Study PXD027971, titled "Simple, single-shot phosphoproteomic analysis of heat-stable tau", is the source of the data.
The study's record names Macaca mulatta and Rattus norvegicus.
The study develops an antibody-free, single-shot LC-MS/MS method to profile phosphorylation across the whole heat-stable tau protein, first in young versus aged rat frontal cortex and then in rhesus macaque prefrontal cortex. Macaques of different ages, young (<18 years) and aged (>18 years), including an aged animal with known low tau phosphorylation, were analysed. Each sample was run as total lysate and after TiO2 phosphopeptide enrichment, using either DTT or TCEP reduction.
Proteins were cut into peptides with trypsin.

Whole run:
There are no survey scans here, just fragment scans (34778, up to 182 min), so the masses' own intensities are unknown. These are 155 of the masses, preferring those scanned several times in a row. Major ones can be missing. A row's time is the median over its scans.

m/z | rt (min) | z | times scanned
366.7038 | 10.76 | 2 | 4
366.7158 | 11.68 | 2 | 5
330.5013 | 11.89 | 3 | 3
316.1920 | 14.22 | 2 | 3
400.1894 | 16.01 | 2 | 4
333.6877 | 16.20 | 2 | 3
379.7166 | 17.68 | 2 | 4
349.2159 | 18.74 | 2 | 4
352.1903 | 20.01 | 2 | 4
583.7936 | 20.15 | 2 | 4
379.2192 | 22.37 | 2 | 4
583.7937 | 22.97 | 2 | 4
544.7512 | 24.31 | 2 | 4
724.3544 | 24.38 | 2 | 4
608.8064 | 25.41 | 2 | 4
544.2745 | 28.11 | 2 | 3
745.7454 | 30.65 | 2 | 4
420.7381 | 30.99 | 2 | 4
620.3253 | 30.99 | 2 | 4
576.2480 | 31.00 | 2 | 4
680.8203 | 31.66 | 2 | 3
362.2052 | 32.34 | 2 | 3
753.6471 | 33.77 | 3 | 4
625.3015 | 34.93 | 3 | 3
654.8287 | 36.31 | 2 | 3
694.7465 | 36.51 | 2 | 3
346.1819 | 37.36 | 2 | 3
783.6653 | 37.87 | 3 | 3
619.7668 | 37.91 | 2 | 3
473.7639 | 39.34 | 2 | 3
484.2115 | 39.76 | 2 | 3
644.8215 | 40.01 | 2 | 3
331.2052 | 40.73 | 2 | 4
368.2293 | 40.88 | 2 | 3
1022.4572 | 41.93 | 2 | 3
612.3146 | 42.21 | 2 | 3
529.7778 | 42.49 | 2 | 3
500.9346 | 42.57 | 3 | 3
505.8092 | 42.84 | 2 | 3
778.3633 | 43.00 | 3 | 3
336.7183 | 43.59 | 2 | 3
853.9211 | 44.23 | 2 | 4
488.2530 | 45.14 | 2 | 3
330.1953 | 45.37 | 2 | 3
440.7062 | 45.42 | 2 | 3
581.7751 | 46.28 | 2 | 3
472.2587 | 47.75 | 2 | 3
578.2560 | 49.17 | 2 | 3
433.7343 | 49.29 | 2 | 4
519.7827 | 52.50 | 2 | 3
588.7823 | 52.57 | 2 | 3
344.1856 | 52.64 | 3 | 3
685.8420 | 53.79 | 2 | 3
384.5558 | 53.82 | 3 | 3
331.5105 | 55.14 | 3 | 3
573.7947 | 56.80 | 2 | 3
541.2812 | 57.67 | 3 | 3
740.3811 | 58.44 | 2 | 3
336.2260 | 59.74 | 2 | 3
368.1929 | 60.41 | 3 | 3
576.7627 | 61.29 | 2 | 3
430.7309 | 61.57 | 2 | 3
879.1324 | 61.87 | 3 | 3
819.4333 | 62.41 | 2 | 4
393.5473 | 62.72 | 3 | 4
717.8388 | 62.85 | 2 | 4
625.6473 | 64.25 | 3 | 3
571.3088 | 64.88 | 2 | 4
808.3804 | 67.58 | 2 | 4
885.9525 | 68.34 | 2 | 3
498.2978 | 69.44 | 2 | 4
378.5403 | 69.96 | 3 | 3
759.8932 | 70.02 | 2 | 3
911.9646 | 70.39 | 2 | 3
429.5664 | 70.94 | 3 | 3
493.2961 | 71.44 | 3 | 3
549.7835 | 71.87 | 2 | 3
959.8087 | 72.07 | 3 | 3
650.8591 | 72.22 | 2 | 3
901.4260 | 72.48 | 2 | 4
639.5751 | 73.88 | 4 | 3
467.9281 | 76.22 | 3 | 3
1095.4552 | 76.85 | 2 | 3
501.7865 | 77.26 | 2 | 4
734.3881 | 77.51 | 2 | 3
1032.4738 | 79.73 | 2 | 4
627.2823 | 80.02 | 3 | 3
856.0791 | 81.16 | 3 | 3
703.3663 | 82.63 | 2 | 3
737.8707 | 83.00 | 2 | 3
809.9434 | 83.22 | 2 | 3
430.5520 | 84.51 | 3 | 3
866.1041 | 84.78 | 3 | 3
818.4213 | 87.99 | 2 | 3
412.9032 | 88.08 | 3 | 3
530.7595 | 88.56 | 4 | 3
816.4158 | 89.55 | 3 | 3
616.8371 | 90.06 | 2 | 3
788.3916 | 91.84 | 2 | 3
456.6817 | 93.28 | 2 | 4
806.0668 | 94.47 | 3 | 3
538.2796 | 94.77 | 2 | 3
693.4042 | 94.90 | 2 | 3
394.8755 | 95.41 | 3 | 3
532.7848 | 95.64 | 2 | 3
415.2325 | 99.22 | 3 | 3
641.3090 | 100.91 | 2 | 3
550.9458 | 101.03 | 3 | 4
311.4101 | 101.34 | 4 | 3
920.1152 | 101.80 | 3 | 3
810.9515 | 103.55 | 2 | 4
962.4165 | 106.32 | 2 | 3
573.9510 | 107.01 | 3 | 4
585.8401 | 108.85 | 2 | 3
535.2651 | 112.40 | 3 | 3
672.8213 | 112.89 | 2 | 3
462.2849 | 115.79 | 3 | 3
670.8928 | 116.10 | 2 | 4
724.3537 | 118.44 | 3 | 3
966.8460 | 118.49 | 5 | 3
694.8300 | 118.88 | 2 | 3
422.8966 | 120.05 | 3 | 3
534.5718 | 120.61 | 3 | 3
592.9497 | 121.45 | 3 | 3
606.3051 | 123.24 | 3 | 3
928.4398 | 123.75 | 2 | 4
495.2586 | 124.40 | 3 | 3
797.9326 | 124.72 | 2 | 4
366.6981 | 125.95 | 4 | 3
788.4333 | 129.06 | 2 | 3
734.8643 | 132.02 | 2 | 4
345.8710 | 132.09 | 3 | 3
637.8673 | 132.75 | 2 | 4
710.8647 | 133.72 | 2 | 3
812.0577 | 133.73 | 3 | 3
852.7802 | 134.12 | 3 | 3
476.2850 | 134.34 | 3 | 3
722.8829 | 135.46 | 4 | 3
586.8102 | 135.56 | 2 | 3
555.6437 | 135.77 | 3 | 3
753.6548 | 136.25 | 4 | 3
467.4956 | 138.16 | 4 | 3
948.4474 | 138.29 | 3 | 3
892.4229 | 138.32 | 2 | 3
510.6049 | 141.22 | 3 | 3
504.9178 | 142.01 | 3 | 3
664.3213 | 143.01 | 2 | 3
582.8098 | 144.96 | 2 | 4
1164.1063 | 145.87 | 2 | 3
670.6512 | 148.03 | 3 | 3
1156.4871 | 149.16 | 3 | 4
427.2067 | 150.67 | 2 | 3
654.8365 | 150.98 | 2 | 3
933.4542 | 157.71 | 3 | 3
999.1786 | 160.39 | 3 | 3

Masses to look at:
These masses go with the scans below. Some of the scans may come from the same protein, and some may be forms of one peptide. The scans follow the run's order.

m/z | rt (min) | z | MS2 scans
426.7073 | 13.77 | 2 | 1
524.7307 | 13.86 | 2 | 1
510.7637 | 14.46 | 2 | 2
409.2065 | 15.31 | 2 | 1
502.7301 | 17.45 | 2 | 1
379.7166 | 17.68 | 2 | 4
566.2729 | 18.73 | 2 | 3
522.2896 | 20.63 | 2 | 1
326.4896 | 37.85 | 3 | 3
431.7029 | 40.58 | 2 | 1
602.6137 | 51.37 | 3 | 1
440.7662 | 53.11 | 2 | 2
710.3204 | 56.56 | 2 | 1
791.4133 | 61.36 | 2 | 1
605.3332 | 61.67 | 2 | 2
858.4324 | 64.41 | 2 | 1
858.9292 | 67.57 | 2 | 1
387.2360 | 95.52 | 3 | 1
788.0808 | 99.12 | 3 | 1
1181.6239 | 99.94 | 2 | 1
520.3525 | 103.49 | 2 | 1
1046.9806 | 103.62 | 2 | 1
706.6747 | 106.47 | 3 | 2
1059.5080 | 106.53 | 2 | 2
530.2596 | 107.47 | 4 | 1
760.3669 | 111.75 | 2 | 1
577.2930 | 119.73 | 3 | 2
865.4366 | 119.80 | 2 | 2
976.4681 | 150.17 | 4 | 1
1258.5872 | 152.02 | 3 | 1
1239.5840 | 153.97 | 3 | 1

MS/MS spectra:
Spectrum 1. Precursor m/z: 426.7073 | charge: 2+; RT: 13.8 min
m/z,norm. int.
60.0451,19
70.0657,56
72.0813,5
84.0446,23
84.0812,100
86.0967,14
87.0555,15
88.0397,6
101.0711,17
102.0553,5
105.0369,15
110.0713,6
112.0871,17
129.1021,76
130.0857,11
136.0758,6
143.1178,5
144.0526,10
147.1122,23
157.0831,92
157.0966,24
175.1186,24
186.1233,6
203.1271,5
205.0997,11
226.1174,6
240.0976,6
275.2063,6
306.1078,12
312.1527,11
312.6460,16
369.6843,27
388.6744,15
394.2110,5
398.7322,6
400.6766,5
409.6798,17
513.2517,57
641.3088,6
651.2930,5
Peak assignments: y1 at 175.1186, y5 at 513.2517, y6 at 641.3088, y7²⁺ at 369.6843, y6-H2O²⁺ at 312.1527, y6-NH3²⁺ at 312.6460, a1 at 87.0555, S immonium at 60.0451, P immonium at 70.0657, Q-NH3 immonium at 84.0446, Q immonium at 101.0711, H immonium at 110.0713, R-NH3 immonium at 112.0871
Hits:
1. NPQGGHSR (confidence 95%)

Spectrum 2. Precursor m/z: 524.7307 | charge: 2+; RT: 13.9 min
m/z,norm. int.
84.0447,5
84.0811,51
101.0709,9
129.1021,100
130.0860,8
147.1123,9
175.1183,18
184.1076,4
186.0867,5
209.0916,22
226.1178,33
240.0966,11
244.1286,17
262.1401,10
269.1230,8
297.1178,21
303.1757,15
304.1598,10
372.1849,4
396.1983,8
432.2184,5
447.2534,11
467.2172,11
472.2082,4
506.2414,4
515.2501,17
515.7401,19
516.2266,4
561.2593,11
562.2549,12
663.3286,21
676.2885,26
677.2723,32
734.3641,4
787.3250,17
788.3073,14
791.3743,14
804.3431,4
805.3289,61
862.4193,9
Peak assignments: y1 at 175.1183, y2 at 303.1757, y3 at 432.2184, y4 at 561.2593, y5 at 676.2885, y6 at 805.3289, y7²⁺ at 467.2172, b2 at 244.1286, y6-H2O at 787.3250, y6-NH3 at 788.3073, b2-H2O at 226.1178, E-H2O immonium at 84.0447, K-NH3 immonium at 84.0811, Q immonium at 101.0709
Hits:
1. DKQ(deam)DEEQR (confidence 80%)
2. DKQDEEQ(deam)R (confidence 5%)
Positional isomers that this scan does not fully resolve.

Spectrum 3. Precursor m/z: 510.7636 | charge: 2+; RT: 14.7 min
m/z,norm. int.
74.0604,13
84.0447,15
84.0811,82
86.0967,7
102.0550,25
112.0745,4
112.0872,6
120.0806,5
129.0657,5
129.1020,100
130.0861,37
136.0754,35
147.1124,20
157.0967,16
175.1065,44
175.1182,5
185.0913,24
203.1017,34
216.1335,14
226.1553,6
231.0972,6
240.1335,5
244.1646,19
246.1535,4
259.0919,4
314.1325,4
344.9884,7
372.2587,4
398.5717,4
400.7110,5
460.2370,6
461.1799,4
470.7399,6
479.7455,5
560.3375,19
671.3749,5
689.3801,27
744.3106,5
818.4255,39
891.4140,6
Peak assignments: y1 at 147.1124, y2 at 244.1646, y3 at 372.2587, y5 at 560.3375, y6 at 689.3801, y7 at 818.4255, y8²⁺ at 460.2370, b2 at 203.1017, y1-H2O at 129.1020, y1-NH3 at 130.0861, y2-H2O at 226.1553, y6-H2O at 671.3749, y7-H2O²⁺ at 400.7110, b2-H2O at 185.0913, b3-H2O at 314.1325, a1 at 74.0604, a2 at 175.1065, internal SK at 216.1335, internal TE at 231.0972, internal EE at 259.0919, E-H2O immonium at 84.0447, K-NH3 immonium at 84.0811, E immonium at 102.0550
Hits:
1. TTEETSKPK (confidence 99%)

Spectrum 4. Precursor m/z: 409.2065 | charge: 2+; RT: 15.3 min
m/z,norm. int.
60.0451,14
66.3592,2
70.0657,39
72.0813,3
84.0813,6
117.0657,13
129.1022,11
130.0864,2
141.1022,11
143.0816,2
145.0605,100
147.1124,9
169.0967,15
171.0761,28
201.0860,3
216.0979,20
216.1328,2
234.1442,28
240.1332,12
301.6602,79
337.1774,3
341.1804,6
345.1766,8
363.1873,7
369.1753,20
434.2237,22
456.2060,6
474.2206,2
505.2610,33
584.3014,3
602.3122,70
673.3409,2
Peak assignments: y1 at 147.1124, y2 at 234.1442, y3 at 363.1873, y4 at 434.2237, y5 at 505.2610, y6 at 602.3122, y6²⁺ at 301.6602, y7²⁺ at 337.1774, b2 at 145.0605, b3 at 216.0979, y1-H2O at 129.1022, y1-NH3 at 130.0864, y2-H2O at 216.1328, y3-H2O at 345.1766, y6-H2O at 584.3014, a1 at 60.0451, a2 at 117.0657, internal AP-CO at 141.1022, internal AA at 143.0816, internal AP at 169.0967, internal AE at 201.0860, internal APA at 240.1332, internal PAAE at 369.1753, internal PAAES at 456.2060, P immonium at 70.0657, K-NH3 immonium at 84.0813
Hits:
1. SGAPAAESK (confidence 99%)

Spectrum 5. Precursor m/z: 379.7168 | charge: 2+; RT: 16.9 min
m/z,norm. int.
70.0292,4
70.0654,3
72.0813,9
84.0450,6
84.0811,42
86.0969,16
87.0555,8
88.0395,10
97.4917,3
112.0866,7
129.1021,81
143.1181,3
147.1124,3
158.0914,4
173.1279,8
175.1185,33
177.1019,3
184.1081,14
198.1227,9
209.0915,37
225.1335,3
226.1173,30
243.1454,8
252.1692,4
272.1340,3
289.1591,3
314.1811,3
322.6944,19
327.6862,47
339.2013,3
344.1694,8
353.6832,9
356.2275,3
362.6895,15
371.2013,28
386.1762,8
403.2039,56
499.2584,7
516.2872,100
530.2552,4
Peak assignments: y1 at 175.1185, y3 at 289.1591, y5 at 403.2039, b4 at 356.2275, y1-NH3 at 158.0914, y3-NH3 at 272.1340, y5-NH3 at 386.1762, b4-NH3 at 339.2013, b5-H2O²⁺ at 198.1227, prec-NH3²⁺ at 371.2013, V immonium at 72.0813, K-NH3 immonium at 84.0811, R-NH3 immonium at 112.0866
Hits:
1. KAGVGGGGR (confidence 45%)

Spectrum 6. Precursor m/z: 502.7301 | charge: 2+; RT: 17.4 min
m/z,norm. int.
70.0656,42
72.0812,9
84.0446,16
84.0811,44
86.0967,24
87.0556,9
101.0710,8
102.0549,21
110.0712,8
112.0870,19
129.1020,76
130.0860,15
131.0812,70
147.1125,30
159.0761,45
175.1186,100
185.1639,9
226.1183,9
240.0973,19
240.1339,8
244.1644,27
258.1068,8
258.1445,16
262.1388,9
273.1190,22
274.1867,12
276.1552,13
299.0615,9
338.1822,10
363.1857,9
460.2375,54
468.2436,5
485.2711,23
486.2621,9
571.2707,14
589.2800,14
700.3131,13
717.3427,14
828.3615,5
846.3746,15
Peak assignments: y1 at 147.1125, y2 at 276.1552, y3 at 363.1857, y4 at 460.2375, y5 at 589.2800, y6 at 717.3427, y7 at 846.3746, b2 at 159.0761, y1-H2O at 129.1020, y1-NH3 at 130.0860, y2-H2O at 258.1445, y5-H2O at 571.2707, y6-NH3 at 700.3131, y7-H2O at 828.3615, a2 at 131.0812, internal EQ-H2O at 240.0973, internal EQ at 258.1068, P immonium at 70.0656, E-H2O immonium at 84.0446, K-NH3 immonium at 84.0811, Q immonium at 101.0710, E immonium at 102.0549
Hits:
1. SAEQQ(deam)PSEK (confidence 98%)

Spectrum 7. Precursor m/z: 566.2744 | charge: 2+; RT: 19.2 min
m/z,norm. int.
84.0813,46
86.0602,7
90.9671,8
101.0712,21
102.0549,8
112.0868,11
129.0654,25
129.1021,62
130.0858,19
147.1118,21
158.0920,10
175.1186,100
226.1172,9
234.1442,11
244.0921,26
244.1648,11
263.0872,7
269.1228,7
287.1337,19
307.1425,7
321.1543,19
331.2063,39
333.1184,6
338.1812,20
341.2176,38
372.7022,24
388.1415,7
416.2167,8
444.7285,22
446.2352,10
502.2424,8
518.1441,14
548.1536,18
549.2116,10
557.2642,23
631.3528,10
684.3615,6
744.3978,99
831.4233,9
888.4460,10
Peak assignments: nothing assigned
Hits: none found

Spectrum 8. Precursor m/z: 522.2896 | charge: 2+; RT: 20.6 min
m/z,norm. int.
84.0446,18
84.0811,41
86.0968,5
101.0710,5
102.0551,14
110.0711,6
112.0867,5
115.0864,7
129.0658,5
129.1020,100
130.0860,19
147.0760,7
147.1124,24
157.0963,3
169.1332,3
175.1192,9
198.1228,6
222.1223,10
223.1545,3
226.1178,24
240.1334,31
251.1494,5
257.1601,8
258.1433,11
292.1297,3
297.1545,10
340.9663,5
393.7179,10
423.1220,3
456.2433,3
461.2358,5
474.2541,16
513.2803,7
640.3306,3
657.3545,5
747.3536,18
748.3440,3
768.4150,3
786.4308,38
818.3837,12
Peak assignments: y1 at 147.1124, y4 at 474.2541, y7 at 786.4308, y7²⁺ at 393.7179, b2 at 258.1433, b7 at 768.4150, y1-H2O at 129.1020, y1-NH3 at 130.0860, y4-H2O at 456.2433, b2-H2O at 240.1334, a1 at 102.0551, prec-H2O²⁺ at 513.2803, internal PSKPTE at 640.3306, E-H2O immonium at 84.0446, K-NH3 immonium at 84.0811
Hits:
1. EKPSKPTEK (confidence 99%)

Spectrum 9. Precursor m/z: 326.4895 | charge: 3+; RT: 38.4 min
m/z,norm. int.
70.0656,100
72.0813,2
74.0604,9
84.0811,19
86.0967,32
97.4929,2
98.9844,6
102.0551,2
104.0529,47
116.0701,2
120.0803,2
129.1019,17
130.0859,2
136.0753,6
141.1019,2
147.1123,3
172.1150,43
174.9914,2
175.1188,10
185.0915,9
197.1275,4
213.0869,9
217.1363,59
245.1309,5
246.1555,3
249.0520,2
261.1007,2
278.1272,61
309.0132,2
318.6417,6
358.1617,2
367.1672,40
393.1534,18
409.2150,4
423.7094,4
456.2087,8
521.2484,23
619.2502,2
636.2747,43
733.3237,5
Peak assignments: nothing assigned
Hits: no confident match

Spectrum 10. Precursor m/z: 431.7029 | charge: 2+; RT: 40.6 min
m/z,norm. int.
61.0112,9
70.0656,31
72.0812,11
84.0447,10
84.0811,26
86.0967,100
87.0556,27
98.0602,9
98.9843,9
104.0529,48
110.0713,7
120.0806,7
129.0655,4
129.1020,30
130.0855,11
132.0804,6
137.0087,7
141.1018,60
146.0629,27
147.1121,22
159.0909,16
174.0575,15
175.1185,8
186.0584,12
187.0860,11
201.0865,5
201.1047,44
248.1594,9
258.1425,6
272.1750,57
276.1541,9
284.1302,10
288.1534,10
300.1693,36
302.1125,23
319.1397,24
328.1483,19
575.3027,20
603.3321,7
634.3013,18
Peak assignments: y1 at 147.1121, y2 at 248.1594, y5 at 575.3027, y5²⁺ at 288.1534, b1 at 174.0575, y1-H2O at 129.1020, y1-NH3 at 130.0855, a1 at 146.0629, internal PTE at 328.1483, P immonium at 70.0656, E-H2O immonium at 84.0447, K-NH3 immonium at 84.0811, N immonium at 87.0556, M immonium at 104.0529
Hits:
1. (ac)-MNPTETK (confidence 99%)

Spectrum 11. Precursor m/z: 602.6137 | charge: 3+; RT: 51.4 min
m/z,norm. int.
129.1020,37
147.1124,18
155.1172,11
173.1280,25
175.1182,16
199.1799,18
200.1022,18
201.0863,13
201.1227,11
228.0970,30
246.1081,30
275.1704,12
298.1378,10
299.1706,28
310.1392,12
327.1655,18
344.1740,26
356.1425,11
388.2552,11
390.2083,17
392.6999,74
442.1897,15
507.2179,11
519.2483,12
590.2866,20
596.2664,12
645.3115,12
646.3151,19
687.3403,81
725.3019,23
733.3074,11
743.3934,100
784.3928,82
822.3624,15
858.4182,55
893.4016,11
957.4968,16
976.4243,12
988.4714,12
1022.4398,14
Peak assignments: y1 at 175.1182, y4 at 390.2083, y5 at 519.2483, y6 at 590.2866, y7 at 687.3403, y7²⁺ at 344.1740, y8 at 784.3928, y8²⁺ at 392.6999, b3 at 298.1378, b9 at 822.3624, b10 at 893.4016, b11 at 1022.4398, b8-H2O at 733.3074, internal PPN(deam) at 310.1392
Hits:
1. EPAPPN(deam)GSAAEPPAEAGSR (confidence 90%)

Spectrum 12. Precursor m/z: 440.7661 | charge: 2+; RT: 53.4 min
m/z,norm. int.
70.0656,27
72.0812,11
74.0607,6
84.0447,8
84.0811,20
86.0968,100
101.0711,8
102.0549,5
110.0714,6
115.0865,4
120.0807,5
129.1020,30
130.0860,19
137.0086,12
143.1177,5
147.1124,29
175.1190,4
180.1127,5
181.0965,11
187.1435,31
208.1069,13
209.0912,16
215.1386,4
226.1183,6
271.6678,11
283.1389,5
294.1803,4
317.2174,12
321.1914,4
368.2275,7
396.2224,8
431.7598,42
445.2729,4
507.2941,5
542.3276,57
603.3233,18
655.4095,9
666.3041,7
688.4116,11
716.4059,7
Peak assignments: y1 at 147.1124, y3 at 317.2174, y4 at 445.2729, y5 at 542.3276, y5²⁺ at 271.6678, y6 at 655.4095, b2 at 226.1183, y1-H2O at 129.1020, y1-NH3 at 130.0860, b2-H2O at 208.1069, b2-NH3 at 209.0912, b3-H2O at 321.1914, b6-H2O at 603.3233, b7-H2O at 716.4059, a1 at 101.0711, prec-H2O²⁺ at 431.7598, internal PQG at 283.1389, internal LPQG at 396.2224, P immonium at 70.0656, Q-NH3 immonium at 84.0447, K-NH3 immonium at 84.0811, L/I immonium at 86.0968
Hits:
1. QPLPQGIK (confidence 99%)

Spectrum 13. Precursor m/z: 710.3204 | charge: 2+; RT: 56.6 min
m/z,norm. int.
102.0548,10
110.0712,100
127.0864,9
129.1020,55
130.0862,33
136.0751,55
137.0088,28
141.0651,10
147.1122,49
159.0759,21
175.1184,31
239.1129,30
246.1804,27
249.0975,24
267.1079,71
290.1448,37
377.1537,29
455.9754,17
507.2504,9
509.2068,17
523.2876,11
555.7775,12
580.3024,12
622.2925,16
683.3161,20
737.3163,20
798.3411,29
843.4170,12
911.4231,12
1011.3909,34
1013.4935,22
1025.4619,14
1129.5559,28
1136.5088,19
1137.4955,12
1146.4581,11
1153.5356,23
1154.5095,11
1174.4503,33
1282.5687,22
Peak assignments: y1 at 147.1122, y2 at 246.1804, y5 at 523.2876, y6 at 580.3024, y10 at 1025.4619, y11 at 1153.5356, y12 at 1282.5687, b2 at 267.1079, b10 at 1011.3909, b11 at 1174.4503, y1-H2O at 129.1020, y1-NH3 at 130.0862, y11-NH3 at 1136.5088, b2-H2O at 249.0975, b3-H2O at 377.1537, a2 at 239.1129, a11 at 1146.4581, E immonium at 102.0548, H immonium at 110.0712, Y immonium at 136.0751
Hits:
1. HEQGIDC(cam)GGGYVK (confidence 99%)

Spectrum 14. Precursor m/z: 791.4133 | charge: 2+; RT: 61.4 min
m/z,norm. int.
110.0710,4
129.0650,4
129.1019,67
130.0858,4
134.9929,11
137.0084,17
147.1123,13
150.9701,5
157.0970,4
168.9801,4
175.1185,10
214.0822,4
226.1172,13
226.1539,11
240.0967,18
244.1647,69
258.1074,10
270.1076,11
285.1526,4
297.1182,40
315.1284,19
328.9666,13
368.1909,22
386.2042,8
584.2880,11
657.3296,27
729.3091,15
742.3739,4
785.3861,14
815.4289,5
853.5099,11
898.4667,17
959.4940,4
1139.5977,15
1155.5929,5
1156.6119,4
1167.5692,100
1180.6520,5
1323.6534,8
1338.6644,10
Peak assignments: y1 at 147.1123, y2 at 244.1647, y8 at 853.5099, y11 at 1139.5977, b3 at 315.1284, b7 at 729.3091, b13 at 1338.6644, y1-H2O at 129.1019, y1-NH3 at 130.0858, y2-H2O at 226.1539, b3-H2O at 297.1182
Hits:
1. AENKGNDPNVSLVPK (confidence 90%)

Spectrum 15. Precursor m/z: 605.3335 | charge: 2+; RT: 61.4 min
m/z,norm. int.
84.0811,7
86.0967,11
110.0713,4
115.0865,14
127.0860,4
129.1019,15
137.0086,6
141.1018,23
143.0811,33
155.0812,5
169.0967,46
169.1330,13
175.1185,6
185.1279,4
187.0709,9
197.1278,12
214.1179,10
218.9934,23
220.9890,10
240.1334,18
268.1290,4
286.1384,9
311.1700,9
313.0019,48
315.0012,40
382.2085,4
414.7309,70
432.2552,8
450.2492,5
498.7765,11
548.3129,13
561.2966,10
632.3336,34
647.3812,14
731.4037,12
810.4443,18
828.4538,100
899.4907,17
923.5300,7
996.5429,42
Peak assignments: y1 at 175.1185, y4 at 432.2552, y5 at 561.2966, y6 at 632.3336, y7 at 731.4037, y8 at 828.4538, y8²⁺ at 414.7309, y9 at 899.4907, y9²⁺ at 450.2492, y10 at 996.5429, y10²⁺ at 498.7765, b2 at 143.0811, b3 at 214.1179, b4 at 311.1700, b5 at 382.2085, y8-H2O at 810.4443, a2 at 115.0865, internal AP-CO at 141.1018, internal AP at 169.0967, internal PV-CO at 169.1330, internal PV at 197.1278, internal AAP at 240.1334
Hits:
1. AAAPAPVAEAVSR (confidence 99%)

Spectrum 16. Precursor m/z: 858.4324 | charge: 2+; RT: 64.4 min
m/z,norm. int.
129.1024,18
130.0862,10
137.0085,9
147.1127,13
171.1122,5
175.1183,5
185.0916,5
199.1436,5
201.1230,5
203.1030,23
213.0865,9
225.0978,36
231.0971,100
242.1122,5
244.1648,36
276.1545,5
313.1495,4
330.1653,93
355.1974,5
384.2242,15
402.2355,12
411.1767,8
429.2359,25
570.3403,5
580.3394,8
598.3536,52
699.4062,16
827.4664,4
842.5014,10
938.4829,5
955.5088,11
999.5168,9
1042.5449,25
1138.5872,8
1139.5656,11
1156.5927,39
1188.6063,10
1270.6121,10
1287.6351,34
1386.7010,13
Peak assignments: y1 at 147.1127, y2 at 244.1648, y4 at 402.2355, y6 at 598.3536, y7 at 699.4062, y8 at 827.4664, y9 at 955.5088, y10 at 1042.5449, y11 at 1156.5927, y12 at 1287.6351, y13 at 1386.7010, b2 at 231.0971, b3 at 330.1653, b4 at 429.2359, y1-H2O at 129.1024, y1-NH3 at 130.0862, y4-H2O at 384.2242, y6-H2O at 580.3394, y9-NH3 at 938.4829, y11-H2O at 1138.5872, y11-NH3 at 1139.5656, y12-NH3 at 1270.6121, b2-H2O at 213.0865, a2 at 203.1030, internal VV at 199.1436, internal TPVG at 355.1974
Hits:
1. TEVVMNSQQTPVGTPK (confidence 99%)

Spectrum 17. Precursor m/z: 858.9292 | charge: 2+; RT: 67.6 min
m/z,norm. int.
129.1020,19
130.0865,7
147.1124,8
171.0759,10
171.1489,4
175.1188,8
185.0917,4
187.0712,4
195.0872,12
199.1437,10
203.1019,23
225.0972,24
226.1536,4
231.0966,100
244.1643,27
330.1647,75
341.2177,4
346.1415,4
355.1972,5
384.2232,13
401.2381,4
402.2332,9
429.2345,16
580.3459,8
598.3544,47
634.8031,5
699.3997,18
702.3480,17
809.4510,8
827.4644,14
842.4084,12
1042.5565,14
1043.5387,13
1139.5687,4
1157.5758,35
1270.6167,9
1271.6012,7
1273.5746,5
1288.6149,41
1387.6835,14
Relative to scan 16, the neutral mass is about 0.99 Da heavier. Shared peaks include that scan's b4, y1, y2, y4, y6, y7, y8 and y10. Moved by the same mass: scan 16's y11 to 1157.5758, y12 to 1288.6149, y13 to 1387.6835.
Peak assignments: y1 at 147.1124, y2 at 244.1643, y4 at 402.2332, y6 at 598.3544, y7 at 699.3997, y8 at 827.4644, y10 at 1042.5565, y11 at 1157.5758, y12 at 1288.6149, y13 at 1387.6835, b2 at 231.0966, b3 at 330.1647, b4 at 429.2345, y1-H2O at 129.1020, y1-NH3 at 130.0865, y2-H2O at 226.1536, y4-H2O at 384.2232, y6-H2O at 580.3459, y8-H2O at 809.4510, y11-H2O at 1139.5687, a2 at 203.1019, a4 at 401.2381, internal VV-CO at 171.1489, internal VV at 199.1437, internal VMN(deam) at 346.1415, internal TPVG at 355.1972
Hits:
1. TEVVMN(deam)SQQTPVGTPK (confidence 55%)
2. TEVVMNSQ(deam)QTPVGTPK (confidence 40%)
Positional isomers that this scan does not fully resolve.

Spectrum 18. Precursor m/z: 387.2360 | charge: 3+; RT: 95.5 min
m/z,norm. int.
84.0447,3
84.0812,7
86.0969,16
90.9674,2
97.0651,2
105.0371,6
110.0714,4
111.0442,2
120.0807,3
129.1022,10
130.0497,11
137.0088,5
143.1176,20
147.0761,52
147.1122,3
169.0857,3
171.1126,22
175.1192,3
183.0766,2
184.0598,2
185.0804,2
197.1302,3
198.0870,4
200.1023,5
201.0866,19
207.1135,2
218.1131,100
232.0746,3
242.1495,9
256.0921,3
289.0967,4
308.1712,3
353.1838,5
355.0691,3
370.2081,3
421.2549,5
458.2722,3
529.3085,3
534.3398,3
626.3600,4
Peak assignments: y1 at 175.1192, y4 at 458.2722, y5 at 529.3085, y6 at 626.3600, b3 at 308.1712, b4 at 421.2549, b5 at 534.3398, L/I immonium at 86.0969, H immonium at 110.0714
Hits:
1. HGLLLPASPVR (confidence 90%)

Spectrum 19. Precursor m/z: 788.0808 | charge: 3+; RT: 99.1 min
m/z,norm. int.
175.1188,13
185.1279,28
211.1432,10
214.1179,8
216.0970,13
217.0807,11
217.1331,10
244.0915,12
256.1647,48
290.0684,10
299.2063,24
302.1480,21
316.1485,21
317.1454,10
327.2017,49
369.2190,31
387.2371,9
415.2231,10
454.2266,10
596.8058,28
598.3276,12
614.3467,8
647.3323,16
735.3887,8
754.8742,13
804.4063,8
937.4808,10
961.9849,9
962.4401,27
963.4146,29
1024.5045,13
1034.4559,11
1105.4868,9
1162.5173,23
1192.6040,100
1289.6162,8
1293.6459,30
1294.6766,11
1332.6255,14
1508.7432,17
Peak assignments: y1 at 175.1188, y3 at 369.2190, y6 at 598.3276, y7 at 735.3887, y9 at 937.4808, y10 at 1024.5045, y12 at 1192.6040, y12²⁺ at 596.8058, y13 at 1293.6459, y13²⁺ at 647.3323, y15 at 1508.7432, y15²⁺ at 754.8742, y16²⁺ at 804.4063, b2 at 185.1279, b3 at 256.1647, b4 at 327.2017, b20²⁺ at 961.9849, a4 at 299.2063, internal AAA at 214.1179, internal SQ at 216.0970, internal SE at 217.0807, internal SEV at 316.1485, internal SQT at 317.1454
Hits:
1. LAAAISEVVSQTPASTTHTGAPPR (confidence 99%)

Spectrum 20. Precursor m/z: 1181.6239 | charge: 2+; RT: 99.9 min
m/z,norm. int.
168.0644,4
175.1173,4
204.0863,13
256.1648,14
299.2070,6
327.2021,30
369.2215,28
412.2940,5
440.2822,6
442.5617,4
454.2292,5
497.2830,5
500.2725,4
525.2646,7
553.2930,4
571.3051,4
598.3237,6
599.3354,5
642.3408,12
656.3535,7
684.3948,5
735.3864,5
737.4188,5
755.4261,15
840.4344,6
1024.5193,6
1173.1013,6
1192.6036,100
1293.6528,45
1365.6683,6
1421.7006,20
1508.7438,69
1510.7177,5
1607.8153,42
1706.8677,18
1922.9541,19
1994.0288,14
Same neutral mass as scan 19, at another charge. Shared peaks include scan 19's y1, y3, y6, y7, y10, y12, y13 and y15.
Peak assignments: y1 at 175.1173, y3 at 369.2215, y5 at 497.2830, y6 at 598.3237, y7 at 735.3864, y10 at 1024.5193, y12 at 1192.6036, y13 at 1293.6528, y14 at 1421.7006, y15 at 1508.7438, y16 at 1607.8153, y17 at 1706.8677, b3 at 256.1648, b4 at 327.2021, b5 at 440.2822, b7 at 656.3535, b8 at 755.4261, b20 at 1922.9541, b21 at 1994.0288, b8-H2O at 737.4188, a4 at 299.2070, prec-NH3²⁺ at 1173.1013
Hits:
1. LAAAISEVVSQTPASTTHTGAPPR (confidence 99%)

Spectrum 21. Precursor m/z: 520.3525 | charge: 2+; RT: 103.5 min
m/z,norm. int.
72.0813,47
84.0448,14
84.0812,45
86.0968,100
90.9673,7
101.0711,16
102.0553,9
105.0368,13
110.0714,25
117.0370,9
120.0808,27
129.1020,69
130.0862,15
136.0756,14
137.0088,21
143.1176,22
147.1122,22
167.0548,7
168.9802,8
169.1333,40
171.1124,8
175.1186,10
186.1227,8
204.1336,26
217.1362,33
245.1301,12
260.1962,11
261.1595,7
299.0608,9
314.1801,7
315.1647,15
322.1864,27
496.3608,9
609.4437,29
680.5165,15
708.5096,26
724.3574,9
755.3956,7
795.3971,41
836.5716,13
Peak assignments: y1 at 147.1122, y2 at 204.1336, b4 at 496.3608, b5 at 609.4437, b6 at 708.5096, b7 at 836.5716, y1-H2O at 129.1020, y1-NH3 at 130.0862, y2-H2O at 186.1227, y3-H2O at 314.1801, y3-NH3 at 315.1647, a6 at 680.5165, V immonium at 72.0813, Q-NH3 immonium at 84.0448, K-NH3 immonium at 84.0812, L/I immonium at 86.0968, Q immonium at 101.0711
Hits:
1. RLLLLVQGK (confidence 99%)

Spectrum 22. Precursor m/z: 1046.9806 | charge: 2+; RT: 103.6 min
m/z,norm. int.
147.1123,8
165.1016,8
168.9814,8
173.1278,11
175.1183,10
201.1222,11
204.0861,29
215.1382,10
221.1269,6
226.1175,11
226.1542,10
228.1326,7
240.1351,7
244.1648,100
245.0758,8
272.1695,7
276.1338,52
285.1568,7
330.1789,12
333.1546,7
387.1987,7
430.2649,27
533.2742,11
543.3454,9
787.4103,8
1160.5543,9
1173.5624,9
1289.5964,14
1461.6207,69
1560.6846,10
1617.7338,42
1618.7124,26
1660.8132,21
Peak assignments: y1 at 147.1123, y2 at 244.1648, y4 at 430.2649, y5 at 543.3454, y7 at 787.4103, y10 at 1160.5543, y11 at 1289.5964, y13 at 1461.6207, y14 at 1560.6846, y15 at 1617.7338, b2 at 201.1222, b5 at 533.2742, y2-H2O at 226.1542, b3-H2O at 330.1789, a2 at 173.1278, internal DE at 245.0758, internal FQ at 276.1338, internal QGV at 285.1568, internal FQG at 333.1546
Hits:
1. VTFQGVGDEEDEDEISVPK (confidence 99%)

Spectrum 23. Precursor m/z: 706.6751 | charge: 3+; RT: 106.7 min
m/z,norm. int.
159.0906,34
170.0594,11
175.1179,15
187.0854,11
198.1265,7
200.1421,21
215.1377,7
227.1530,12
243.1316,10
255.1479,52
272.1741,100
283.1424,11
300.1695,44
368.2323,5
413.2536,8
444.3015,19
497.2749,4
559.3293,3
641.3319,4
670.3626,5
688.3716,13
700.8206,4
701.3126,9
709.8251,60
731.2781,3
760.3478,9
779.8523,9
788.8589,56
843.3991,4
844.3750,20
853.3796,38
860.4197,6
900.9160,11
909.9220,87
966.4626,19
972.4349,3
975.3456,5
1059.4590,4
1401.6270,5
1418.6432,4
Peak assignments: y1 at 175.1179, y3 at 444.3015, y4 at 559.3293, y5 at 688.3716, y7 at 860.4197, y13 at 1418.6432, y13²⁺ at 709.8251, y14²⁺ at 760.3478, y15²⁺ at 788.8589, y16²⁺ at 853.3796, y17²⁺ at 909.9220, y18²⁺ at 966.4626, b2 at 300.1695, b3 at 413.2536, y5-H2O at 670.3626, y7-NH3 at 843.3991, y9-NH3 at 1059.4590, y13-NH3 at 1401.6270, y13-H2O²⁺ at 700.8206, y13-NH3²⁺ at 701.3126, y15-H2O²⁺ at 779.8523, y16-H2O²⁺ at 844.3750, y17-H2O²⁺ at 900.9160, a2 at 272.1741, internal LE-CO at 215.1377, internal LE at 243.1316, W immonium at 159.0906
Hits:
1. WLLEGTPSSASEGDEDLRR (confidence 99%)

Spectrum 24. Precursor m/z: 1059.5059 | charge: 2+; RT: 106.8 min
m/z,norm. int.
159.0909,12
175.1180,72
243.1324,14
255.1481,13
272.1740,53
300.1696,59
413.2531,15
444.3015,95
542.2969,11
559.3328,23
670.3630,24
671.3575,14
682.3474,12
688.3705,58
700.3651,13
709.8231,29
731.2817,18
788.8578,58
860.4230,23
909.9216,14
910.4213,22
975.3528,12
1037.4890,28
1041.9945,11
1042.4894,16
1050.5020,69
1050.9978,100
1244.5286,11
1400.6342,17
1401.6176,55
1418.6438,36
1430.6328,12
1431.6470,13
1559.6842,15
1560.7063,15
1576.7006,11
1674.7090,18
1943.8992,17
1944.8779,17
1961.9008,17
The same neutral mass as scan 23, at another charge and at about the same time. Shared peaks include scan 23's y3, y4, y5, y7, y13, y13²⁺, y15²⁺ and y17²⁺.
Peak assignments: y1 at 175.1180, y3 at 444.3015, y4 at 559.3328, y5 at 688.3705, y7 at 860.4230, y13 at 1418.6438, y13²⁺ at 709.8231, y15 at 1576.7006, y15²⁺ at 788.8578, y17²⁺ at 909.9216, b2 at 300.1696, b3 at 413.2531, b4 at 542.2969, b6 at 700.3651, b14 at 1430.6328, b15 at 1559.6842, b16 at 1674.7090, b18 at 1943.8992, y5-H2O at 670.3630, y13-H2O at 1400.6342, y13-NH3 at 1401.6176, b6-H2O at 682.3474, a2 at 272.1740, prec-H2O²⁺ at 1050.5020, prec-NH3²⁺ at 1050.9978, internal LE at 243.1324, W immonium at 159.0909, y17²⁺ isotope at 910.4213, b14 isotope at 1431.6470
Hits:
1. WLLEGTPSSASEGDEDLRR (confidence 99%)

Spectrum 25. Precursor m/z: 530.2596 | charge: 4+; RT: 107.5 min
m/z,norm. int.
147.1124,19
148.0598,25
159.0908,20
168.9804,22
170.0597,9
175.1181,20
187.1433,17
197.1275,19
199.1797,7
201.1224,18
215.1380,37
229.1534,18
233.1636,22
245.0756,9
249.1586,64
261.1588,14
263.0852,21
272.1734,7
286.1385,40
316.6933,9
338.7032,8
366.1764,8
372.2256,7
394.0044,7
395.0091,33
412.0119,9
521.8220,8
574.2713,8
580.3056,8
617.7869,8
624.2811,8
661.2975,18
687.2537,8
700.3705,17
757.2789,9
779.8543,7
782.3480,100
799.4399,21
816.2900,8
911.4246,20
Peak assignments: y1 at 175.1181, y10²⁺ at 574.2713, y11²⁺ at 617.7869, y12²⁺ at 661.2975, b6 at 700.3705, y15-H2O²⁺ at 779.8543, a2 at 272.1734, W immonium at 159.0908
Hits:
1. WLLEGTPSSASEGDEDLRR (confidence 90%)

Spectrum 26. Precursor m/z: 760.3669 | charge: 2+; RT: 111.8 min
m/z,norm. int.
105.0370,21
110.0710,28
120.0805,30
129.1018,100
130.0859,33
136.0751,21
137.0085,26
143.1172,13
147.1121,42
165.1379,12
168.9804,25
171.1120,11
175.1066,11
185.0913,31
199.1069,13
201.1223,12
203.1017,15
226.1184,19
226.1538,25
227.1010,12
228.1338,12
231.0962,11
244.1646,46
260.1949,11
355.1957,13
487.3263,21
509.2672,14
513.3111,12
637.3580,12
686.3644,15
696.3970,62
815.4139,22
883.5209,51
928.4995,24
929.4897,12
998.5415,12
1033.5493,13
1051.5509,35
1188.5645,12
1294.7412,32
Peak assignments: y1 at 147.1121, y2 at 244.1646, y6 at 686.3644, y7 at 815.4139, y8 at 928.4995, y10 at 1188.5645, b2 at 203.1017, y1-H2O at 129.1018, y1-NH3 at 130.0859, y2-H2O at 226.1538, y3-H2O at 355.1957, b2-H2O at 185.0913, a2 at 175.1066
Hits:
1. TTEEMLEAELEPK (confidence 99%)

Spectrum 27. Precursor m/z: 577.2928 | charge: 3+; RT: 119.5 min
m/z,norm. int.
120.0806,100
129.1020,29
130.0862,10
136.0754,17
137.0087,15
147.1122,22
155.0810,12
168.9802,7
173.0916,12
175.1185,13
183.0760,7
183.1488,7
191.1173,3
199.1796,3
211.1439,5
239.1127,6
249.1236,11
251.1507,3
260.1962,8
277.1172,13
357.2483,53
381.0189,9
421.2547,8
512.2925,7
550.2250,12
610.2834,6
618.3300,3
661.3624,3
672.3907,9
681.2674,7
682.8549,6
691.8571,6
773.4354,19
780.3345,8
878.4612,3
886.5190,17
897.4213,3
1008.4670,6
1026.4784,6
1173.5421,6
Peak assignments: y1 at 147.1122, y2 at 260.1962, y3 at 357.2483, y6 at 672.3907, y7 at 773.4354, y8 at 886.5190, y9²⁺ at 512.2925, y12²⁺ at 691.8571, y1-H2O at 129.1020, y1-NH3 at 130.0862, y11-H2O²⁺ at 618.3300, y12-H2O²⁺ at 682.8549, b2-H2O at 183.0760, a2 at 173.0916, internal PL-CO at 183.1488, internal PL at 211.1439, internal TH at 239.1127, internal FE-CO at 249.1236, internal HL at 251.1507, internal FE at 277.1172, F immonium at 120.0806
Hits:
1. EAFEETHLTSLDPLK (confidence 99%)

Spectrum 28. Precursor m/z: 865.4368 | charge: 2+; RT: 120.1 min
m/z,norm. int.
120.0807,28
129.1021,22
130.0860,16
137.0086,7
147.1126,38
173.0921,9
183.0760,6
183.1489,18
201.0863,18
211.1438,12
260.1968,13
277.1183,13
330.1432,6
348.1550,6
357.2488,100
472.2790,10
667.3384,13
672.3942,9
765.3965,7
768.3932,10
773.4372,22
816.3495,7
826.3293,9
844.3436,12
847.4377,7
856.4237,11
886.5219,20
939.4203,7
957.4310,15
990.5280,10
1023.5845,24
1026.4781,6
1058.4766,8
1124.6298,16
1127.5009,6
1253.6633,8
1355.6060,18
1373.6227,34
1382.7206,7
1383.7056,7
Same neutral mass as scan 27, in a different charge state. Shared peaks include that scan's y1, y2, y3, y6, y7 and y8.
Peak assignments: y1 at 147.1126, y2 at 260.1968, y3 at 357.2488, y4 at 472.2790, y6 at 672.3942, y7 at 773.4372, y8 at 886.5219, y9 at 1023.5845, y10 at 1124.6298, y11 at 1253.6633, y12 at 1382.7206, y13²⁺ at 765.3965, b2 at 201.0863, b3 at 348.1550, b7 at 844.3436, b8 at 957.4310, b9 at 1058.4766, b12 at 1373.6227, y1-H2O at 129.1021, y1-NH3 at 130.0860, b2-H2O at 183.0760, b3-H2O at 330.1432, b7-H2O at 826.3293, b8-H2O at 939.4203, b10-H2O at 1127.5009, b12-H2O at 1355.6060, a2 at 173.0921, a7 at 816.3495, prec-H2O²⁺ at 856.4237, internal PL-CO at 183.1489, internal PL at 211.1438, internal FE at 277.1183, F immonium at 120.0807
Hits:
1. EAFEETHLTSLDPLK (confidence 99%)

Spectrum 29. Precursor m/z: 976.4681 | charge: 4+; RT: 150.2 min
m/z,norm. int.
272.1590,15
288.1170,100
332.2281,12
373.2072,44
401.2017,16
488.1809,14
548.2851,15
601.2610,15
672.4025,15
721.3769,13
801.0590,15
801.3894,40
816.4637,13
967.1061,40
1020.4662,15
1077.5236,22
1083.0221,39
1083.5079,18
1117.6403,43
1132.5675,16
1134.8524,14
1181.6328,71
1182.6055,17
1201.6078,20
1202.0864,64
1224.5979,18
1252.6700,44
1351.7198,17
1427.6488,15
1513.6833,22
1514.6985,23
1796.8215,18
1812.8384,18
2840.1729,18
Peak assignments: y3 at 332.2281, y7 at 672.4025, y11 at 1077.5236, y12 at 1224.5979, y15 at 1513.6833, y18 at 1812.8384, b3 at 288.1170, b4 at 401.2017, a4 at 373.2072, internal GIT at 272.1590, y15 isotope at 1514.6985
Hits:
1. TEGITGPPPDSLKPMGPDDAIDALSSDFTC(cam)GSPTAAGKK selected as M+1 (confidence 60%)

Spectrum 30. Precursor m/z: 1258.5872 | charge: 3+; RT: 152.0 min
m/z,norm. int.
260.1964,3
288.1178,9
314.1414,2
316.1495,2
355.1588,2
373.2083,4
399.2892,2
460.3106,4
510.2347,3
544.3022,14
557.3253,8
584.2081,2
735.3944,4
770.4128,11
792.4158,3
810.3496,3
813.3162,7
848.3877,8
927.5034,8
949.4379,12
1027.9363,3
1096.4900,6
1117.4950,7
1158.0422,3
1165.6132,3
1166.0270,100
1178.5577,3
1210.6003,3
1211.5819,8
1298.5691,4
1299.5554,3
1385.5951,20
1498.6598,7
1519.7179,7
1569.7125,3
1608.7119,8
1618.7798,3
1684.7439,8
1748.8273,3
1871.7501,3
Peak assignments: y6 at 544.3022, y9 at 848.3877, y10 at 949.4379, y11 at 1096.4900, y13 at 1298.5691, y14 at 1385.5951, y15 at 1498.6598, y16 at 1569.7125, y17 at 1684.7439, b3 at 288.1178, internal DSL at 316.1495
Hits:
1. TEGITGPPPDSLKPMGPDDAIDALSSDFTC(cam)GSPTAAGK (confidence 90%)

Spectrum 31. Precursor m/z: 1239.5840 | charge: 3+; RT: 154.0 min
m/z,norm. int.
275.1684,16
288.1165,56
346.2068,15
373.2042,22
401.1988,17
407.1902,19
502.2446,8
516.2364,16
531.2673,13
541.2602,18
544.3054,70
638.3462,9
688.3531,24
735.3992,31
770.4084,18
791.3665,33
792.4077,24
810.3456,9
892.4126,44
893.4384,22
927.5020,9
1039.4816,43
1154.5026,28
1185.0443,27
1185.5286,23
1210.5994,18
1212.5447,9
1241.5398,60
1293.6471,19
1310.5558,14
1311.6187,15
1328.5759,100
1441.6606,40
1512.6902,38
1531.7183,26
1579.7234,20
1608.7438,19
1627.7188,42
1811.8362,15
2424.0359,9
Against scan 30, the neutral mass is about 57.01 Da lighter. The peaks in common include that scan's b3 and y6. Moved by the same mass: scan 30's y9 to 791.3665, y10 to 892.4126, y11 to 1039.4816, y13 to 1241.5398, y14 to 1328.5759.
Peak assignments: y3 at 275.1684, y4 at 346.2068, y6 at 544.3054, y8 at 688.3531, y9 at 791.3665, y10 at 892.4126, y11 at 1039.4816, y12 at 1154.5026, y13 at 1241.5398, y14 at 1328.5759, y15 at 1441.6606, y16 at 1512.6902, y17 at 1627.7188, y19 at 1811.8362, y25 at 2424.0359, y25²⁺ at 1212.5447, y32²⁺ at 1579.7234, b3 at 288.1165, b4 at 401.1988, b5 at 502.2446, b13 at 1293.6471, y14-H2O at 1310.5558, b6-H2O at 541.2602, a4 at 373.2042, internal PPPD at 407.1902, internal PPDSLK at 638.3462
Hits:
1. TEGITGPPPDSLKPMGPDDAIDALSSDFTCGSPTAAGK (confidence 99%)

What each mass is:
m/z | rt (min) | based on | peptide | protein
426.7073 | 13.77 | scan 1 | NPQGGHSR | AP2-associated protein kinase 1 (A0A8J8YR89)
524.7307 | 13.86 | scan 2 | DKQ(deam)DEEQR (site uncertain) | Calr
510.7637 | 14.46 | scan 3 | TTEETSKPK | CAST
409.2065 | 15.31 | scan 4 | SGAPAAESK | PHPT1
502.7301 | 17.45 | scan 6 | SAEQQ(deam)PSEK | CAST
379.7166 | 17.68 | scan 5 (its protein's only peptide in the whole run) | KAGVGGGGR (only a guess) | Ptpn3, if the peptide is right (rests on one peptide)
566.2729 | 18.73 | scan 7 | unassigned | -
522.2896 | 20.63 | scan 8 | EKPSKPTEK | CAST
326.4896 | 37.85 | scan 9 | unassigned | -
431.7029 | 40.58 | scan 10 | (ac)-MNPTETK | CAST
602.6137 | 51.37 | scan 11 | EPAPPN(deam)GSAAEPPAEAGSR | PALM
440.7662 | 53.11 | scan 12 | QPLPQGIK | PALM
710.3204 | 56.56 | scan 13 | HEQGIDC(cam)GGGYVK | a variant or close relative of Calr
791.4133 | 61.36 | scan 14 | AENKGNDPNVSLVPK | PRRC2A
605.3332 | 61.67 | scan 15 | AAAPAPVAEAVSR | CAST
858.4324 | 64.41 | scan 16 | TEVVMNSQQTPVGTPK | PALM
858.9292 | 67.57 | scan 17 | TEVVMN(deam)SQQTPVGTPK (site uncertain) | PALM
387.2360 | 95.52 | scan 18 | HGLLLPASPVR | FAM122A
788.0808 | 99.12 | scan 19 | LAAAISEVVSQTPASTTHTGAPPR | CAST
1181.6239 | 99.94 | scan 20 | LAAAISEVVSQTPASTTHTGAPPR | CAST
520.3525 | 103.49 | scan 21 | RLLLLVQGK | NOL3
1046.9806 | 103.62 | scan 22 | VTFQGVGDEEDEDEISVPK | CD2BP2
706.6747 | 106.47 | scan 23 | WLLEGTPSSASEGDEDLRR | PALM
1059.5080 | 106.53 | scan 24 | WLLEGTPSSASEGDEDLRR | PALM
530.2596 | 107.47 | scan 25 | WLLEGTPSSASEGDEDLRR | PALM
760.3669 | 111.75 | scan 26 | TTEEMLEAELEPK | EIF4G3
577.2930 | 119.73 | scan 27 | EAFEETHLTSLDPLK | PNPO
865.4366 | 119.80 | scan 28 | EAFEETHLTSLDPLK | PNPO
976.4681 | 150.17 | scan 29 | TEGITGPPPDSLKPMGPDDAIDALSSDFTC(cam)GSPTAAGKK selected as M+1 (uncertain) | CAST, if the peptide is right
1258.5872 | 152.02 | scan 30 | TEGITGPPPDSLKPMGPDDAIDALSSDFTC(cam)GSPTAAGK | CAST
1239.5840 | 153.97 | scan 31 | TEGITGPPPDSLKPMGPDDAIDALSSDFTCGSPTAAGK | CAST

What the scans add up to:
- Scans 2 and 13: 2 peptides of Calreticulin (Calr, P18418, Rattus norvegicus) or of its close relatives.
- Scans 3, 6, 8, 10, 15, 19, 20, 30 and 31: 7 peptides of Calpastatin (CAST, A0A1D5QBH0). These scans cover residues 69-75, 155-163, 280-317, 451-459, 465-477, 603-626 and 766-774 of its 781 residues. Scan 29 may belong here too.
- Scans 11, 12, 16, 17, 23, 24 and 25: 4 peptides of Paralemmin-1 (PALM, A0A1D5QN16). These scans cover residues 54-72, 132-147, 197-204 and 339-357 of its 387 residues.